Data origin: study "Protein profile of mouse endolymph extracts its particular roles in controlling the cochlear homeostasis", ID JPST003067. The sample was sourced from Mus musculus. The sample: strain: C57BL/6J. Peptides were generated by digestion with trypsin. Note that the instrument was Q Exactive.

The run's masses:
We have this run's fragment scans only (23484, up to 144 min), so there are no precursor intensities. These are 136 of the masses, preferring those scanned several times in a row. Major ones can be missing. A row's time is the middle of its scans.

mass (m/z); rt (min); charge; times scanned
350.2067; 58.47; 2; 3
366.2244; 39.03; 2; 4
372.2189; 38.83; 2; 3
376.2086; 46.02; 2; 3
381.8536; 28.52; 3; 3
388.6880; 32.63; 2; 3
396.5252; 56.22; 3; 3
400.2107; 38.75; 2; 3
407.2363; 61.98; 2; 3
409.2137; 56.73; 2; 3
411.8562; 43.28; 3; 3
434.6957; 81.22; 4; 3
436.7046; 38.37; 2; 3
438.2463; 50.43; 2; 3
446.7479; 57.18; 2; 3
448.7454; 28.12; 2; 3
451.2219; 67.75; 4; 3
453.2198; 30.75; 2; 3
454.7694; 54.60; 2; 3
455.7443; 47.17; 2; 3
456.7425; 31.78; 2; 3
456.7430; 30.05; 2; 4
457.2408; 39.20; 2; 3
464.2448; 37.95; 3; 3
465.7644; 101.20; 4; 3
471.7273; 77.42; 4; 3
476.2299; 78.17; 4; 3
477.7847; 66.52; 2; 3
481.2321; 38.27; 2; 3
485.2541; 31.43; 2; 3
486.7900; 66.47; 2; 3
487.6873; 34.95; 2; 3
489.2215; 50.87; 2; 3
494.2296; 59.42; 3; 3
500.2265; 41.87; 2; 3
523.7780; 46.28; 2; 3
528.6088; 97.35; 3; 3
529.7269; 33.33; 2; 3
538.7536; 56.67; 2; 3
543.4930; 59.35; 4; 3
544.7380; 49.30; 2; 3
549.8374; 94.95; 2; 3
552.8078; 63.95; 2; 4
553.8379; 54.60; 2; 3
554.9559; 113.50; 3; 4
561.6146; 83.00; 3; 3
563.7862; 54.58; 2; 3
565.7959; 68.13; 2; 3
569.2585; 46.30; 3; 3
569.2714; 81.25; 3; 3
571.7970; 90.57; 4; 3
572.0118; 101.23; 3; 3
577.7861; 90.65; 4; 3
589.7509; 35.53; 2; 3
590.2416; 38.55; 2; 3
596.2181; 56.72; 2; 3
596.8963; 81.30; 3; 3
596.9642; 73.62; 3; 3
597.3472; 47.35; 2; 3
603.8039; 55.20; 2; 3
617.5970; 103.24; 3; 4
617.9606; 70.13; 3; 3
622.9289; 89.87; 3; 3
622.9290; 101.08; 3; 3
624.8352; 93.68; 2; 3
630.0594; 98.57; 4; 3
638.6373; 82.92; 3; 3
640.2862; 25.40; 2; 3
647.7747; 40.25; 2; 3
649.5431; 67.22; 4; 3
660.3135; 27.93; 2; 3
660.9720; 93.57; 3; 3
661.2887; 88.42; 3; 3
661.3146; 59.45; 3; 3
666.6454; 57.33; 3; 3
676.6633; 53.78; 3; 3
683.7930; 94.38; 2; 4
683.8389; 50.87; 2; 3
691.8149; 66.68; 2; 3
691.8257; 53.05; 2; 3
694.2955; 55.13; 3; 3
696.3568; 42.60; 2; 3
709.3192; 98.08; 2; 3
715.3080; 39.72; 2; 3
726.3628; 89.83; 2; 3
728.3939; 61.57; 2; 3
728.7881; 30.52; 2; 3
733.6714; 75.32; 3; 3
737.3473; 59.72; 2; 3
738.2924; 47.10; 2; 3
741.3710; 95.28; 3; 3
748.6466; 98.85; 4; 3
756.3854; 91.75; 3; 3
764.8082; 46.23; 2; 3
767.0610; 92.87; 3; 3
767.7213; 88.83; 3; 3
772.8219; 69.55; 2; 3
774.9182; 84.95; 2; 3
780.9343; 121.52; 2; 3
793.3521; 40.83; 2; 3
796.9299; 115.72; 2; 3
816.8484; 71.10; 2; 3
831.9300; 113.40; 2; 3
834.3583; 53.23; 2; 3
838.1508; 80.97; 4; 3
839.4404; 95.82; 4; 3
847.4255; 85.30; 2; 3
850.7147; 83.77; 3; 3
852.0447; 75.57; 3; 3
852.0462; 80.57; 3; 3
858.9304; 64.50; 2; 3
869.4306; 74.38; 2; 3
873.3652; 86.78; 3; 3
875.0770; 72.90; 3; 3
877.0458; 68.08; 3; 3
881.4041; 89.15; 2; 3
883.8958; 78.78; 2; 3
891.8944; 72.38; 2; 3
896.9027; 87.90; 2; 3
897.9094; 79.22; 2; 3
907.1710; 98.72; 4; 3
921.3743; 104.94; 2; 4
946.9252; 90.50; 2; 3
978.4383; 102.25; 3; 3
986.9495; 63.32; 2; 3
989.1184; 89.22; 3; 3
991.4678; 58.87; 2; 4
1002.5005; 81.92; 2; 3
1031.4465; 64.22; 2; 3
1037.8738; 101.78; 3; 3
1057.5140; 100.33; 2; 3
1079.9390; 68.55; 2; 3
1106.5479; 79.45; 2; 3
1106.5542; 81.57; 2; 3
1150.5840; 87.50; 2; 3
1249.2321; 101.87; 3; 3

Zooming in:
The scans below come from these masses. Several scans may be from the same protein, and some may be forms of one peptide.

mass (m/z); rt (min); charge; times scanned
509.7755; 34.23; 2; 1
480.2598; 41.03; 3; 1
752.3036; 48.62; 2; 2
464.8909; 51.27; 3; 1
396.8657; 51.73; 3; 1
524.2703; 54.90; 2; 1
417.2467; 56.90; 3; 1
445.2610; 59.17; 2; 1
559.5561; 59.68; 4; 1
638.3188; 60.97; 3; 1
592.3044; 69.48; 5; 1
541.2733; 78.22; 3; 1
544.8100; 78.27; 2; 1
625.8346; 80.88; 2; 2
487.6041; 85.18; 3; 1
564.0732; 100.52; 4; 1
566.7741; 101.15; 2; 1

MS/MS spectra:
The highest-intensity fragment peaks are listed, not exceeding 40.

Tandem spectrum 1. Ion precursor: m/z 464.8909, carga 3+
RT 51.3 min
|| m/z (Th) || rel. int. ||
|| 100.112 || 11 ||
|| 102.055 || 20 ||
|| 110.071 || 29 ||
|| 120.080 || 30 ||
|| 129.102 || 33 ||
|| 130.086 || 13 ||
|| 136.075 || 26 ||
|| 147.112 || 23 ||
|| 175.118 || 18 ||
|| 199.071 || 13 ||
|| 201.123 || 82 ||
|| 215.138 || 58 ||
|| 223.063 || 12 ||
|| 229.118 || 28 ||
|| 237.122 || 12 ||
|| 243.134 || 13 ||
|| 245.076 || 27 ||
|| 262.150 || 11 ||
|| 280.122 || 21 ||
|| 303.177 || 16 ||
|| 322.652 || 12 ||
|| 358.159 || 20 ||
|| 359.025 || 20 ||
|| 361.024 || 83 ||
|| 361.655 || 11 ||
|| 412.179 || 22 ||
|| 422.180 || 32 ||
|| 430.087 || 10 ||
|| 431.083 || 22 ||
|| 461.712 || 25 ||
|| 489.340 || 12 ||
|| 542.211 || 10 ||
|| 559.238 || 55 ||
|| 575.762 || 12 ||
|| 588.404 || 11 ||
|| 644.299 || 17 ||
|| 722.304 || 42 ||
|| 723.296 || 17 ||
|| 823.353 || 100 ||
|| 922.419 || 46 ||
Interpretation: LEDIVTYHC[Carbamidomethyl]SR (prob. 99%)
From: Complement factor B (Cfb, P04186)
Peak labels:
y6+	823.353
internal-VT	201.123
a2+	215.138
y4+	559.238
y7+	922.419
y5+	722.304
y3+	422.180
imm(H)	110.071
internal-DI	229.118
internal-ED	245.076
imm(Y)	136.075
y7++	461.712
y6++	412.179
y4++	280.122
b3+	358.159
imm(E)	102.055
y1+	175.118
b2+	243.134
y9++	575.762
y5++	361.655
y2+	262.150
y4-NH3+	542.211

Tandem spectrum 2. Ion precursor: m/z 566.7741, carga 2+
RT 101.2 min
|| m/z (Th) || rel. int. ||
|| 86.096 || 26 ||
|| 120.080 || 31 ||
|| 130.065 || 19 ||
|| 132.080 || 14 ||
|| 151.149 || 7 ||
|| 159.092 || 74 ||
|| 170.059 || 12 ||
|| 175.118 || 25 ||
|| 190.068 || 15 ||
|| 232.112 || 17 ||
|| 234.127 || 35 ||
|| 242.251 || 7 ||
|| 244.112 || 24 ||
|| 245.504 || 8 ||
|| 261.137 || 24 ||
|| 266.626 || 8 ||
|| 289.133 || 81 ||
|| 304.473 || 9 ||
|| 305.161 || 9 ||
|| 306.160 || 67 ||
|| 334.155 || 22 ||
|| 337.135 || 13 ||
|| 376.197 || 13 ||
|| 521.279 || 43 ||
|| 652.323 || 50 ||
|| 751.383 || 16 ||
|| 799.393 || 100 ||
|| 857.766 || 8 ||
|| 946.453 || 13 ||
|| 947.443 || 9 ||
Interpretation: WFFMGAAFR (prob. 99%)
From: Alpha-1-acid glycoprotein 1 (Orm1, Q60590)
Peak labels:
y7+	799.393
imm(W)	159.092
a2+	306.160
y6+	652.323
y5+	521.279
imm(F)	120.080
y1+	175.118
b2+	334.155
y8+	946.453
y3-NH3+	376.197
y2-NH3+	305.161

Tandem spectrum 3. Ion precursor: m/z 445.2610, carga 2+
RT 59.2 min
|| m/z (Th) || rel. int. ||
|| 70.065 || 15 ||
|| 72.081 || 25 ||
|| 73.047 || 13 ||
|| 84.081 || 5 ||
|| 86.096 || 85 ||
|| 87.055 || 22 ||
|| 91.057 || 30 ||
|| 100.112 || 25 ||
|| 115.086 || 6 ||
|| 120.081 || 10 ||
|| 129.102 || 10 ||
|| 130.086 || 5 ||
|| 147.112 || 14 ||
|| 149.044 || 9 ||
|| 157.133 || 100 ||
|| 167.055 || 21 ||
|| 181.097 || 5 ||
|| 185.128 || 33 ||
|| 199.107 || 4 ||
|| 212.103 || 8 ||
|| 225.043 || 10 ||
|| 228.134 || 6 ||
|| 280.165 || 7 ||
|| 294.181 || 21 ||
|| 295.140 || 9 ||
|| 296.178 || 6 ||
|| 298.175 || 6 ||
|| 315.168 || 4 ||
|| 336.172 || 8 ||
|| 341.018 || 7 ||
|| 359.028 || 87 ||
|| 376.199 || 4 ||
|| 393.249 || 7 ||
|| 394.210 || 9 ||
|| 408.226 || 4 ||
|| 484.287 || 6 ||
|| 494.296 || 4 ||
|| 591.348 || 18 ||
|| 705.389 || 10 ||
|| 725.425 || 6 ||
Interpretation: ALNPTVFK (prob. 99%)
From: Plasma protease C1 inhibitor (Serping1, P97290)
Peak labels:
a2+	157.133
imm(L/I)	86.096
b2+	185.128
imm(V)	72.081
imm(N)	87.055
y2+	294.181
y5+	591.348
imm(P)	70.065
y1+	147.112
imm(F)	120.081
y6+	705.389
y1-H2O+	129.102
internal-NP	212.103
internal-PTV-H2O	280.165
y3+	393.249
y5++	296.178
internal-PTV	298.175
internal-LN	228.134
internal-PT-H2O	181.097
y1-NH3+	130.086
imm(K-NH3)	84.081
y4+	494.296
internal-PT	199.107

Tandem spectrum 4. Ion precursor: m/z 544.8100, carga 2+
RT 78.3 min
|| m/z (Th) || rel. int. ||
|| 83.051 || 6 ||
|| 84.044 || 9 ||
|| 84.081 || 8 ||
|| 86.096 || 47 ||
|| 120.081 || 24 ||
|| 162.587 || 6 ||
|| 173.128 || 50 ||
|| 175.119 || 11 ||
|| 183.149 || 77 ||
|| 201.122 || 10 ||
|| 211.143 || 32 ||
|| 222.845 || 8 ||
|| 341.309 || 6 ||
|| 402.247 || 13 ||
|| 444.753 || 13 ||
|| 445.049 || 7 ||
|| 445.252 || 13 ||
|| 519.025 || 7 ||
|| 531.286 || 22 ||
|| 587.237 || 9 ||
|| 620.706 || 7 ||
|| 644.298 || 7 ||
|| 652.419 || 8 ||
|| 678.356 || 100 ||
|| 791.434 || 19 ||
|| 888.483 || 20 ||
Interpretation: SLPIFEVQR (prob. 99%)
From: Plasma protease C1 inhibitor (Serping1, P97290)
Peak labels:
y5+	678.356
internal-LP-CO	183.149
a2+	173.128
imm(L/I)	86.096
internal-LP	211.143
imm(F)	120.081
y4+	531.286
y7+	888.483
y6+	791.434
y3+	402.247
y7++ isotope	445.252
y7++	444.753
y1+	175.119
b2+	201.122
imm(E-H2O)	84.044

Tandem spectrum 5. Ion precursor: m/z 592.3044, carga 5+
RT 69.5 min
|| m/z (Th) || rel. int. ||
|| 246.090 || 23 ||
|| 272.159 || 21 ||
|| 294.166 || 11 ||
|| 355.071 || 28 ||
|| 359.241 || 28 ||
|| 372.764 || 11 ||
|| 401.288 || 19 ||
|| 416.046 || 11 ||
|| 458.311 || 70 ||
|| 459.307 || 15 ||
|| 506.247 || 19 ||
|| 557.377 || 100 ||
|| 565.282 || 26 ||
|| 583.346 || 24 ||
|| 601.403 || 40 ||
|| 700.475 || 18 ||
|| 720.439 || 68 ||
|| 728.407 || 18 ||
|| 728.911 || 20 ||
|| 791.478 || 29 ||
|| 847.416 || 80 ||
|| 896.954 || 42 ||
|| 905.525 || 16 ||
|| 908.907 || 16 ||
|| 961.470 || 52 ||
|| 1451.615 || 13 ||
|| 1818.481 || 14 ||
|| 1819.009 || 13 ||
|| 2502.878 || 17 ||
Interpretation: KSEHHLYKPQASSAEVEMNAYVVLAR (prob. 90%)
From: Murinoglobulin-1 (Mug1, P28665)
Peak labels:
y5+	557.377
b15++	847.416
y4+	458.311
y6+	720.439
b17++	961.470
b16++	896.954
y7+	791.478
y3+	359.241
b15+++	565.282
internal-MN	246.090
y8+	905.525

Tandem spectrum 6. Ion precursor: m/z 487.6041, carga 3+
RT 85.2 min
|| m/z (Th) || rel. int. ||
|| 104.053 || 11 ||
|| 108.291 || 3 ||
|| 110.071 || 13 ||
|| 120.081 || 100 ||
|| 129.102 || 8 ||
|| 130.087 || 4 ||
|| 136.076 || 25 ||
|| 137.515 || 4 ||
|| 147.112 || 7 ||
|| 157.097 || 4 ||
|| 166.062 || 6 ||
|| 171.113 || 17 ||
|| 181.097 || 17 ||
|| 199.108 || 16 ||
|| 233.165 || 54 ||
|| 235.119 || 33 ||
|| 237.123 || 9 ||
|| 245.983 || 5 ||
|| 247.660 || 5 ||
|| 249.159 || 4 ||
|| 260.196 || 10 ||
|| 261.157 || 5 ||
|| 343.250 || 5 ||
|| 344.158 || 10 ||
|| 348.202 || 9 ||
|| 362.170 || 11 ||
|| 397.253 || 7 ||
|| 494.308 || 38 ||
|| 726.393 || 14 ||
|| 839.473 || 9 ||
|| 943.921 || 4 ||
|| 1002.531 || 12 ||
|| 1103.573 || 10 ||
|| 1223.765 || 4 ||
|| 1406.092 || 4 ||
Interpretation: FLPTYLTMPHIK (prob. 99%)
From: Plasma protease C1 inhibitor (Serping1, P97290)
Peak labels:
imm(F)	120.081
a2+	233.165
y4+	494.308
internal-PH	235.119
imm(Y)	136.076
internal-PT-H2O	181.097
internal-PT-CO	171.113
internal-PT	199.108
y6+	726.393
imm(H)	110.071
y8+	1002.531
internal-PTY	362.170
imm(M)	104.053
y9+	1103.573
y2+	260.196
internal-PTY-H2O	344.158
y7+	839.473
internal-PHI	348.202
y1-H2O+	129.102
y1+	147.112
y3+	397.253
b2+	261.157
y4++	247.660
y1-NH3+	130.087

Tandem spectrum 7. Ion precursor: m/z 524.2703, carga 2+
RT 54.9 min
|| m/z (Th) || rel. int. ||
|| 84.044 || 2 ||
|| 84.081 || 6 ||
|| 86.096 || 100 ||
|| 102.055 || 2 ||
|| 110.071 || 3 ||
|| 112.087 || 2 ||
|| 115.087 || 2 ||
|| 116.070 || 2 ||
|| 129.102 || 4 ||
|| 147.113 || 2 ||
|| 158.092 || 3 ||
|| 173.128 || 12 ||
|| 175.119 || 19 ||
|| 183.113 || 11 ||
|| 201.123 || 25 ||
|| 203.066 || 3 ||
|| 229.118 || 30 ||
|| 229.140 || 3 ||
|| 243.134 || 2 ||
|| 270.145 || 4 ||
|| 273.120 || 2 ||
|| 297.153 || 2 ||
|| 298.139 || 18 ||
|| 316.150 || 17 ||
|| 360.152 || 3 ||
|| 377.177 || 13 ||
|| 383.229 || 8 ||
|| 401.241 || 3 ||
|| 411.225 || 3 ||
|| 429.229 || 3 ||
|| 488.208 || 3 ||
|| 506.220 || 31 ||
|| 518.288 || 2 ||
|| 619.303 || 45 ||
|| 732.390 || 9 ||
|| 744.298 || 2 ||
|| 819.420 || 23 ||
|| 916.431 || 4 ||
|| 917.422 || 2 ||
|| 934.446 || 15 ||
Interpretation: IDSLLESDR (prob. 99%)
From: Clusterin (Clu, Q06890)
Peak labels:
imm(L/I)	86.096
y5+	619.303
y4+	506.220
b2+	229.118
a2+	201.123
y7+	819.420
y1+	175.119
b3-H2O+	298.139
b3+	316.150
y8+	934.446
y3+	377.177
y6+	732.390
y8-H2O+	916.431
y3-NH3+	360.152
y1-NH3+	158.092
a4+	401.241
internal-DS	203.066
b4+	429.229
b4-H2O+	411.225
y4-H2O+	488.208
imm(E-H2O)	84.044
y8-NH3+	917.422
internal-LE	243.134
y2-NH3+	273.120
imm(E)	102.055
imm(R-NH3)	112.087

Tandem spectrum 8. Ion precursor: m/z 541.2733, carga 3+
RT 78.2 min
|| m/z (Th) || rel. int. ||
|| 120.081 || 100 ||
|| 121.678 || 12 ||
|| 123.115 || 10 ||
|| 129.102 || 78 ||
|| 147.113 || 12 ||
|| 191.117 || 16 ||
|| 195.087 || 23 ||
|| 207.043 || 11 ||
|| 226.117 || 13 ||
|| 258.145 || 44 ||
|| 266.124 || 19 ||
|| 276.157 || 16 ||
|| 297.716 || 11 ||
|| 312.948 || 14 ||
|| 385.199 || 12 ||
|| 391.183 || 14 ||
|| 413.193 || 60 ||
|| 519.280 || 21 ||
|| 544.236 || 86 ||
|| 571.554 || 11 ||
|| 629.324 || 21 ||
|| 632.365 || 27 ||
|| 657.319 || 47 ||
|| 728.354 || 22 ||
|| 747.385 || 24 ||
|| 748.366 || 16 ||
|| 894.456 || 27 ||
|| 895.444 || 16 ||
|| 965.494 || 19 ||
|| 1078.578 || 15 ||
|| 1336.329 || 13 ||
Interpretation: HGAFMLAFDLKDEK (prob. 99%)
From: Alpha-1-acid glycoprotein 1 (Orm1, Q60590) (or a close relative)
Peak labels:
imm(F)	120.081
b5+	544.236
y1-H2O+	129.102
b4+	413.193
b6+	657.319
y2-H2O+	258.145
y7+	894.456
y5+	632.365
y6+	747.385
b2+	195.087
b7+	728.354
y4+	519.280
a6+	629.324
y8+	965.494
b3+	266.124
y2+	276.157
y9+	1078.578
y3+	391.183
y1+	147.113
a4+	385.199

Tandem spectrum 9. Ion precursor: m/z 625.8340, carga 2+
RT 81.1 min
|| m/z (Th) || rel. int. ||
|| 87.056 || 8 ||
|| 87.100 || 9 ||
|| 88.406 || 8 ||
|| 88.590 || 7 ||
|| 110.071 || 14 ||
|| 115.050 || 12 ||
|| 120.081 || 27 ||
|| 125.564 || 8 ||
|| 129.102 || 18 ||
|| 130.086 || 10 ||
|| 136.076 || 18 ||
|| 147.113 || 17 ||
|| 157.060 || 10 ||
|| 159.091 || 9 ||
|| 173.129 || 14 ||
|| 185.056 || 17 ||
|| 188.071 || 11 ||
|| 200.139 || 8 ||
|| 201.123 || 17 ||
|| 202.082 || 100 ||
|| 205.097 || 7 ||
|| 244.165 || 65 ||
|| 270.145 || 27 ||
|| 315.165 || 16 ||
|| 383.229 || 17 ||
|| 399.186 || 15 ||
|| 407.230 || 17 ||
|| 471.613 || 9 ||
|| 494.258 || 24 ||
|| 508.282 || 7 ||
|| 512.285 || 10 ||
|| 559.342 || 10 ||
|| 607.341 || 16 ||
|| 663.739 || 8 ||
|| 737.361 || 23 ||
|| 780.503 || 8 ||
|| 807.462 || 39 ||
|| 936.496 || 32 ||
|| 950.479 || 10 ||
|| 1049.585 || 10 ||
Interpretation: SNLESILSYPK (prob. 99%)
From: Plasma protease C1 inhibitor (Serping1, P97290)
Peak labels:
b2+	202.082
y2+	244.165
y7+	807.462
y8+	936.496
y4+	494.258
y1-H2O+	129.102
imm(Y)	136.076
y1+	147.113
internal-SI	201.123
y3+	407.230
b2-NH3+	185.056
y5+	607.341
b3+	315.165
internal-SI-CO	173.129
y9+	1049.585
y1-NH3+	130.086
imm(N)	87.056

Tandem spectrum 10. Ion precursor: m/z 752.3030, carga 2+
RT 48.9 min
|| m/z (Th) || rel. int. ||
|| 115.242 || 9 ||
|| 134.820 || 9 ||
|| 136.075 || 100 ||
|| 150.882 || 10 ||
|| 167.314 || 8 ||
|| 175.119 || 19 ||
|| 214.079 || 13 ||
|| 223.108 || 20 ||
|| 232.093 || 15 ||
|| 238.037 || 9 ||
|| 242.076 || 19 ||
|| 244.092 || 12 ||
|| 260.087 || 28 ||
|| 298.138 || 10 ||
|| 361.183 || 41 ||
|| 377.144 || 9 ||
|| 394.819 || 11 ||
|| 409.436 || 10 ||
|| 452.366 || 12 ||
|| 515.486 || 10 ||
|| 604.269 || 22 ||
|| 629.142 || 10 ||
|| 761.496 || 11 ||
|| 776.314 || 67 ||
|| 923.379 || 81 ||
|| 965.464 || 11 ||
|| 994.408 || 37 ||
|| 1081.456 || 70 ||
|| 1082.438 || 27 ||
Interpretation: DGSYSAFGDQN[Deamidated]GER (prob. 98%)
From: Murinoglobulin-1 (Mug1, P28665) (or a close relative)
Peak labels:
imm(Y)	136.075
y8+	923.379
y10+	1081.456
y7+	776.314
y3+	361.183
y9+	994.408
b3+	260.087
y5+	604.269
b3-H2O+	242.076
y1+	175.119
a3+	232.093
internal-DQ	244.092

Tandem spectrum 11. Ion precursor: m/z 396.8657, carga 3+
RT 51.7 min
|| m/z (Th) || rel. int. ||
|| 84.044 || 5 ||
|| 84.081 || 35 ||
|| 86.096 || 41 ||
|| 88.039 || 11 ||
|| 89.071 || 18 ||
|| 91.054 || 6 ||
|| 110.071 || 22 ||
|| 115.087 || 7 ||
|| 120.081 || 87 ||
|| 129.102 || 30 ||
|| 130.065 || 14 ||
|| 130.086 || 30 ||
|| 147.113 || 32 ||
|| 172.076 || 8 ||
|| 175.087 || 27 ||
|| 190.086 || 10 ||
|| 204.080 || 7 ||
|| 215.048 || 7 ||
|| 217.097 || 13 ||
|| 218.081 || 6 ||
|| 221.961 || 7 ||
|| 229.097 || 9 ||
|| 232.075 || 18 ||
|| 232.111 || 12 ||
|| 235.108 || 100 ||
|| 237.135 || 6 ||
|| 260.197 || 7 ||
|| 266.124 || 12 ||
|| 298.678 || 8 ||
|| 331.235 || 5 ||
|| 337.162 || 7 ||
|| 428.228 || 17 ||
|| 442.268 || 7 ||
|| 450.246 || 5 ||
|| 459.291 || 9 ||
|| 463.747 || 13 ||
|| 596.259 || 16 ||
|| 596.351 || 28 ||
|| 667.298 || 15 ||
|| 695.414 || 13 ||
Interpretation: DFAC[Carbamidomethyl]VHQALK (prob. 99%)
From: Plasma protease C1 inhibitor (Serping1, P97290)
Peak labels:
a2+	235.108
imm(F)	120.081
imm(L/I)	86.096
imm(K-NH3)	84.081
y1+	147.113
y1-NH3+	130.086
y1-H2O+	129.102
y5+	596.351
imm(H)	110.071
internal-AC[Carbamidomethyl]	232.075
y7++	428.228
y8++	463.747
y6+	695.414
internal-HQ	266.124
a1+	88.039
y4+	459.291
y5++	298.678
y2+	260.197
internal-HQA	337.162
internal-AC[Carbamidomethyl]-CO	204.080
y4-NH3+	442.268
internal-VH	237.135
y3+	331.235
imm(Q-NH3)	84.044
internal-HQAL	450.246

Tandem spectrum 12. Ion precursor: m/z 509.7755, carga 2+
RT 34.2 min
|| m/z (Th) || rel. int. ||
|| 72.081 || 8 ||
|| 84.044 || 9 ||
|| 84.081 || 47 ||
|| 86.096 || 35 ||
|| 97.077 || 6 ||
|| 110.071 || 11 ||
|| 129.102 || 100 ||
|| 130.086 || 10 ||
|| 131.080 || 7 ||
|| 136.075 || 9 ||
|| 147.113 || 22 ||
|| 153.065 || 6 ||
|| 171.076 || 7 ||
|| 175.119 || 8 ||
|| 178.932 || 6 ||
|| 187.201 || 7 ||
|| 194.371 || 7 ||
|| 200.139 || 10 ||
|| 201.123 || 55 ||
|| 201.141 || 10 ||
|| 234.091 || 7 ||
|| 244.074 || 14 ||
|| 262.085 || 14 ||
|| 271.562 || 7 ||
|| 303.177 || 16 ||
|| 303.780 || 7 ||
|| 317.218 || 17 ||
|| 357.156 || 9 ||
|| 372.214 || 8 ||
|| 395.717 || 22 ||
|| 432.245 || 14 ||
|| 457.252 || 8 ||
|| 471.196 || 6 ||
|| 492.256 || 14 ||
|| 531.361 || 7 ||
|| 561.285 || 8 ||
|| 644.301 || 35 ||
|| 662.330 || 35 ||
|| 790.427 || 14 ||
Interpretation: DIKTEN[Deamidated]GLK (prob. 99%)
From: Murinoglobulin-1 (Mug1, P28665) (or a close relative)
Peak labels:
y1-H2O+	129.102
a2+	201.123
imm(K-NH3)	84.081
imm(L/I)	86.096
y6+	662.330
y7++	395.717
y1+	147.113
y3+	317.218
y4+	432.245
y7+	790.427
y1-NH3+	130.086
imm(E-H2O)	84.044
y5+	561.285

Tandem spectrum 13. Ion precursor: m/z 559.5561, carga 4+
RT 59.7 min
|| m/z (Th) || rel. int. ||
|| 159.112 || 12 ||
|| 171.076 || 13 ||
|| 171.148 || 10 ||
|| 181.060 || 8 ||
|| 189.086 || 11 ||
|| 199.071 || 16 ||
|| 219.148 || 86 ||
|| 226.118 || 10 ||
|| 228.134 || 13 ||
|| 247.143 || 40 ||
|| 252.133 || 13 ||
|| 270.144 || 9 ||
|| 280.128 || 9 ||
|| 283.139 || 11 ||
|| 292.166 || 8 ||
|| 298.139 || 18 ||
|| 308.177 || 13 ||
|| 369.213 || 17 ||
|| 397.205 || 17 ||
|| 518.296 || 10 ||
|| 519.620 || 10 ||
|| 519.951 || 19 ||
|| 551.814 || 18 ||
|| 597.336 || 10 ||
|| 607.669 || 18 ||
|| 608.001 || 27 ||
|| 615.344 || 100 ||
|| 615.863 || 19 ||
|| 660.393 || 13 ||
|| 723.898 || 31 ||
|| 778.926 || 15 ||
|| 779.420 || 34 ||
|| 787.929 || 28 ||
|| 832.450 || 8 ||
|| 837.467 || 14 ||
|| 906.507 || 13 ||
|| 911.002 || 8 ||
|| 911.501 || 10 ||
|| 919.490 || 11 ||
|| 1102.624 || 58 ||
Interpretation: ESVVFVQTDKPVYKPGQSVK (prob. 90%)
From: Murinoglobulin-1 (Mug1, P28665) (or a close relative)
Peak labels:
y6+	615.344
internal-VF-CO	219.148
y10+	1102.624
internal-VF	247.143
y14-NH3++	779.420
y13++	723.898
y14++	787.929
y16+++ isotope	608.001
y11++	615.863
y16+++	607.669
y10++	551.814
b3-H2O+	298.139
b4-H2O+	397.205
b2-H2O+	199.071
y14-H2O++	778.926
y15++	837.467
y8+	906.507
internal-VQ	228.134
y6++	308.177
internal-PGQ	283.139
a2+	189.086
y16++ isotope	911.501
y5+	518.296
y6-H2O+	597.336
y16++	911.002
internal-YK	292.166

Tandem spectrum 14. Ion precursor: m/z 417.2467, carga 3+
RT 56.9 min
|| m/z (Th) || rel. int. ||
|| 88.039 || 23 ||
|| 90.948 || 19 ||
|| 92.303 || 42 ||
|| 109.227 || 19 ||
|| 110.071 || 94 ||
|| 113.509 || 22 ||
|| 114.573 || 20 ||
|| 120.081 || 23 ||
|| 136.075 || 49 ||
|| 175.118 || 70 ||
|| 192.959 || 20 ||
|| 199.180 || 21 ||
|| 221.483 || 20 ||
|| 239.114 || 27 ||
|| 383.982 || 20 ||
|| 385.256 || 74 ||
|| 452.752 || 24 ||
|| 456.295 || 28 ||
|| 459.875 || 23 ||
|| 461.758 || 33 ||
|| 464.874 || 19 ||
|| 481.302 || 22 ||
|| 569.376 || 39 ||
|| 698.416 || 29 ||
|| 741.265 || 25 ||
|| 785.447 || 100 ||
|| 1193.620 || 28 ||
Interpretation: ILTHSELAPLR (prob. 99%)
From: SPARC-like protein 1 (Sparcl1, P70663)
Peak labels:
y7+	785.447
imm(H)	110.071
y3+	385.256
y1+	175.118
y5+	569.376
y8++	461.758
y6+	698.416
y4+	456.295
internal-TH	239.114
y8-H2O++	452.752
a2+	199.180

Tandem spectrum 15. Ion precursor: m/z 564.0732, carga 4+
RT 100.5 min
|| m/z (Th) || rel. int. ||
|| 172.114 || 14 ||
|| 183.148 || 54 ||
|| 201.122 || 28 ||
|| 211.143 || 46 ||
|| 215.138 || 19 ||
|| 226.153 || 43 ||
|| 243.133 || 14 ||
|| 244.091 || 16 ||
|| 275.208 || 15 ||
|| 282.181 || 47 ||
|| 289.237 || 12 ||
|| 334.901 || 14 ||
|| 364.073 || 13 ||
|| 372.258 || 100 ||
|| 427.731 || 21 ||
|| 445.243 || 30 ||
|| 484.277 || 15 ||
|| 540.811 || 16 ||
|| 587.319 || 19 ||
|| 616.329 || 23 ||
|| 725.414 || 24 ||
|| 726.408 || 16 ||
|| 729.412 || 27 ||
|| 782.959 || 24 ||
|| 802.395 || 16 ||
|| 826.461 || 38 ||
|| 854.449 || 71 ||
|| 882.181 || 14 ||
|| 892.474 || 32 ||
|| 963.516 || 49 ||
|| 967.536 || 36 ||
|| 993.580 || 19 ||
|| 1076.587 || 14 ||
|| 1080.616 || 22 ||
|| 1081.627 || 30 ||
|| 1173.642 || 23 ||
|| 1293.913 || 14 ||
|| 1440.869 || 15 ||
Interpretation: MLRPLNELLPLAYIEDPKK (prob. 99%)
From: Murinoglobulin-1 (Mug1, P28665)
Peak labels:
y3+	372.258
b7+	854.449
internal-PL-CO	183.148
y8+	963.516
internal-PLA	282.181
internal-PL	211.143
internal-PK	226.153
a7+	826.461
b8+	967.536
y7+	892.474
internal-PLAY	445.243
b9+ isotope	1081.627
b3++	201.122
y6+	729.412
b6+	725.414
y5+	616.329
y10+	1173.642
b9+	1080.616
b7++	427.731
internal-EL-CO	215.138
y10++	587.319
b9++	540.811
internal-NE	244.091
y2+	275.208
b8++	484.277
y9+	1076.587
internal-EL	243.133

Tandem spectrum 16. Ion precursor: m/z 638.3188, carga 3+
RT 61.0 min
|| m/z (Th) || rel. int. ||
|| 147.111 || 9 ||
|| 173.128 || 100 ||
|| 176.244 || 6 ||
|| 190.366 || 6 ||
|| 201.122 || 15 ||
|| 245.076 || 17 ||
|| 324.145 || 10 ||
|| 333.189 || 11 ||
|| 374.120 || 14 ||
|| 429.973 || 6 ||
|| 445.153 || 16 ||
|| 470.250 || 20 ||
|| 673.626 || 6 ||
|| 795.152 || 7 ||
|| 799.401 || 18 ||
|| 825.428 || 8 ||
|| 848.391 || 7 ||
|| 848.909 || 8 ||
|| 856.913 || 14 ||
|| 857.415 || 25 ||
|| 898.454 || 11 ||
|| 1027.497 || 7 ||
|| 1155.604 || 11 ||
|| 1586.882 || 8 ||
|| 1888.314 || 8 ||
Interpretation: SLDEEAIKENNSIHWK (prob. 99%)
From: Murinoglobulin-1 (Mug1, P28665)
Peak labels:
a2+	173.128
y14++ isotope	857.415
y3+	470.250
y13++	799.401
internal-DE	245.076
internal-DEEA	445.153
b2+	201.122
y14++	856.913
internal-DEE	374.120
y2+	333.189
y7+	898.454
y9+	1155.604
internal-HW	324.145
y1+	147.111
y14-NH3++	848.391
y8+	1027.497

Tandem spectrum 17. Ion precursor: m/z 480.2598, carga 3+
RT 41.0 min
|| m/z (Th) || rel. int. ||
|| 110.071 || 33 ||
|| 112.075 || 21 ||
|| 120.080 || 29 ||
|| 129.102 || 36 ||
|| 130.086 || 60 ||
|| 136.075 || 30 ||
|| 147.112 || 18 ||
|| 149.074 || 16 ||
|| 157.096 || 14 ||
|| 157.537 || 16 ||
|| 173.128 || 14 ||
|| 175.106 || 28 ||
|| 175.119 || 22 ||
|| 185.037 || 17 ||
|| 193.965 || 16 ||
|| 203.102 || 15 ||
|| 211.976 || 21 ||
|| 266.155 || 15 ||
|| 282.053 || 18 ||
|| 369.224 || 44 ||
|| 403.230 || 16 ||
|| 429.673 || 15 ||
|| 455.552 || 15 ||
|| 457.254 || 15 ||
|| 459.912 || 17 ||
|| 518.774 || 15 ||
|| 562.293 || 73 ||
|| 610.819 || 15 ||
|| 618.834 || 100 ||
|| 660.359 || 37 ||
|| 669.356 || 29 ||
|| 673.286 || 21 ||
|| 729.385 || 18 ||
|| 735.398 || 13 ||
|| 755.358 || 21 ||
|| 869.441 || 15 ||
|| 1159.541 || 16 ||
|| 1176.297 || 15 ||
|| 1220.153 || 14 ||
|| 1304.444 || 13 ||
Interpretation: none found

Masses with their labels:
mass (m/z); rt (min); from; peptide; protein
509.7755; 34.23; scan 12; DIKTEN[Deamidated]GLK; Mug1 (or a close relative)
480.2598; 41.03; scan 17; unassigned; -
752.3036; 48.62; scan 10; DGSYSAFGDQN[Deamidated]GER; Mug1 (or a close relative)
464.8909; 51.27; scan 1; LEDIVTYHC[Carbamidomethyl]SR; Cfb
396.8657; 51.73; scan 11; DFAC[Carbamidomethyl]VHQALK; Serping1
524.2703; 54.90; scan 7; IDSLLESDR; Clu
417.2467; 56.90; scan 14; ILTHSELAPLR; Sparcl1
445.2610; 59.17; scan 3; ALNPTVFK; Serping1
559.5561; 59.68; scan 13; ESVVFVQTDKPVYKPGQSVK; Mug1 (or a close relative)
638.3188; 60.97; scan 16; SLDEEAIKENNSIHWK; Mug1
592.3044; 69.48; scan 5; KSEHHLYKPQASSAEVEMNAYVVLAR; Mug1
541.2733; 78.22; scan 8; HGAFMLAFDLKDEK; Orm1 (or a close relative)
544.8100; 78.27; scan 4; SLPIFEVQR; Serping1
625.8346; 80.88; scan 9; SNLESILSYPK; Serping1
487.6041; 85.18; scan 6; FLPTYLTMPHIK; Serping1
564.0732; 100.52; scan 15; MLRPLNELLPLAYIEDPKK; Mug1
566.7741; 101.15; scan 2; WFFMGAAFR; Orm1

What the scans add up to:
- Scans 2 and 8: 2 peptides of Alpha-1-acid glycoprotein 1 (Orm1, Q60590). These scans cover residues 44-52 and 126-139 of its 207 residues. 1 of the peptides could also come from a close relative.
- Scans 3, 4, 6, 9 and 11: 5 peptides of Plasma protease C1 inhibitor (Serping1, P97290). These scans cover residues 196-216, 377-384, 395-406 and 471-479 of its 504 residues.
- Scans 5, 10, 12, 13, 15 and 16: 6 peptides of Murinoglobulin-1 (Mug1, P28665). These scans cover residues 126-145, 154-172, 180-188, 1024-1037, 1171-1186 and 1193-1218 of its 1476 residues. 3 of the peptides could also come from a close relative.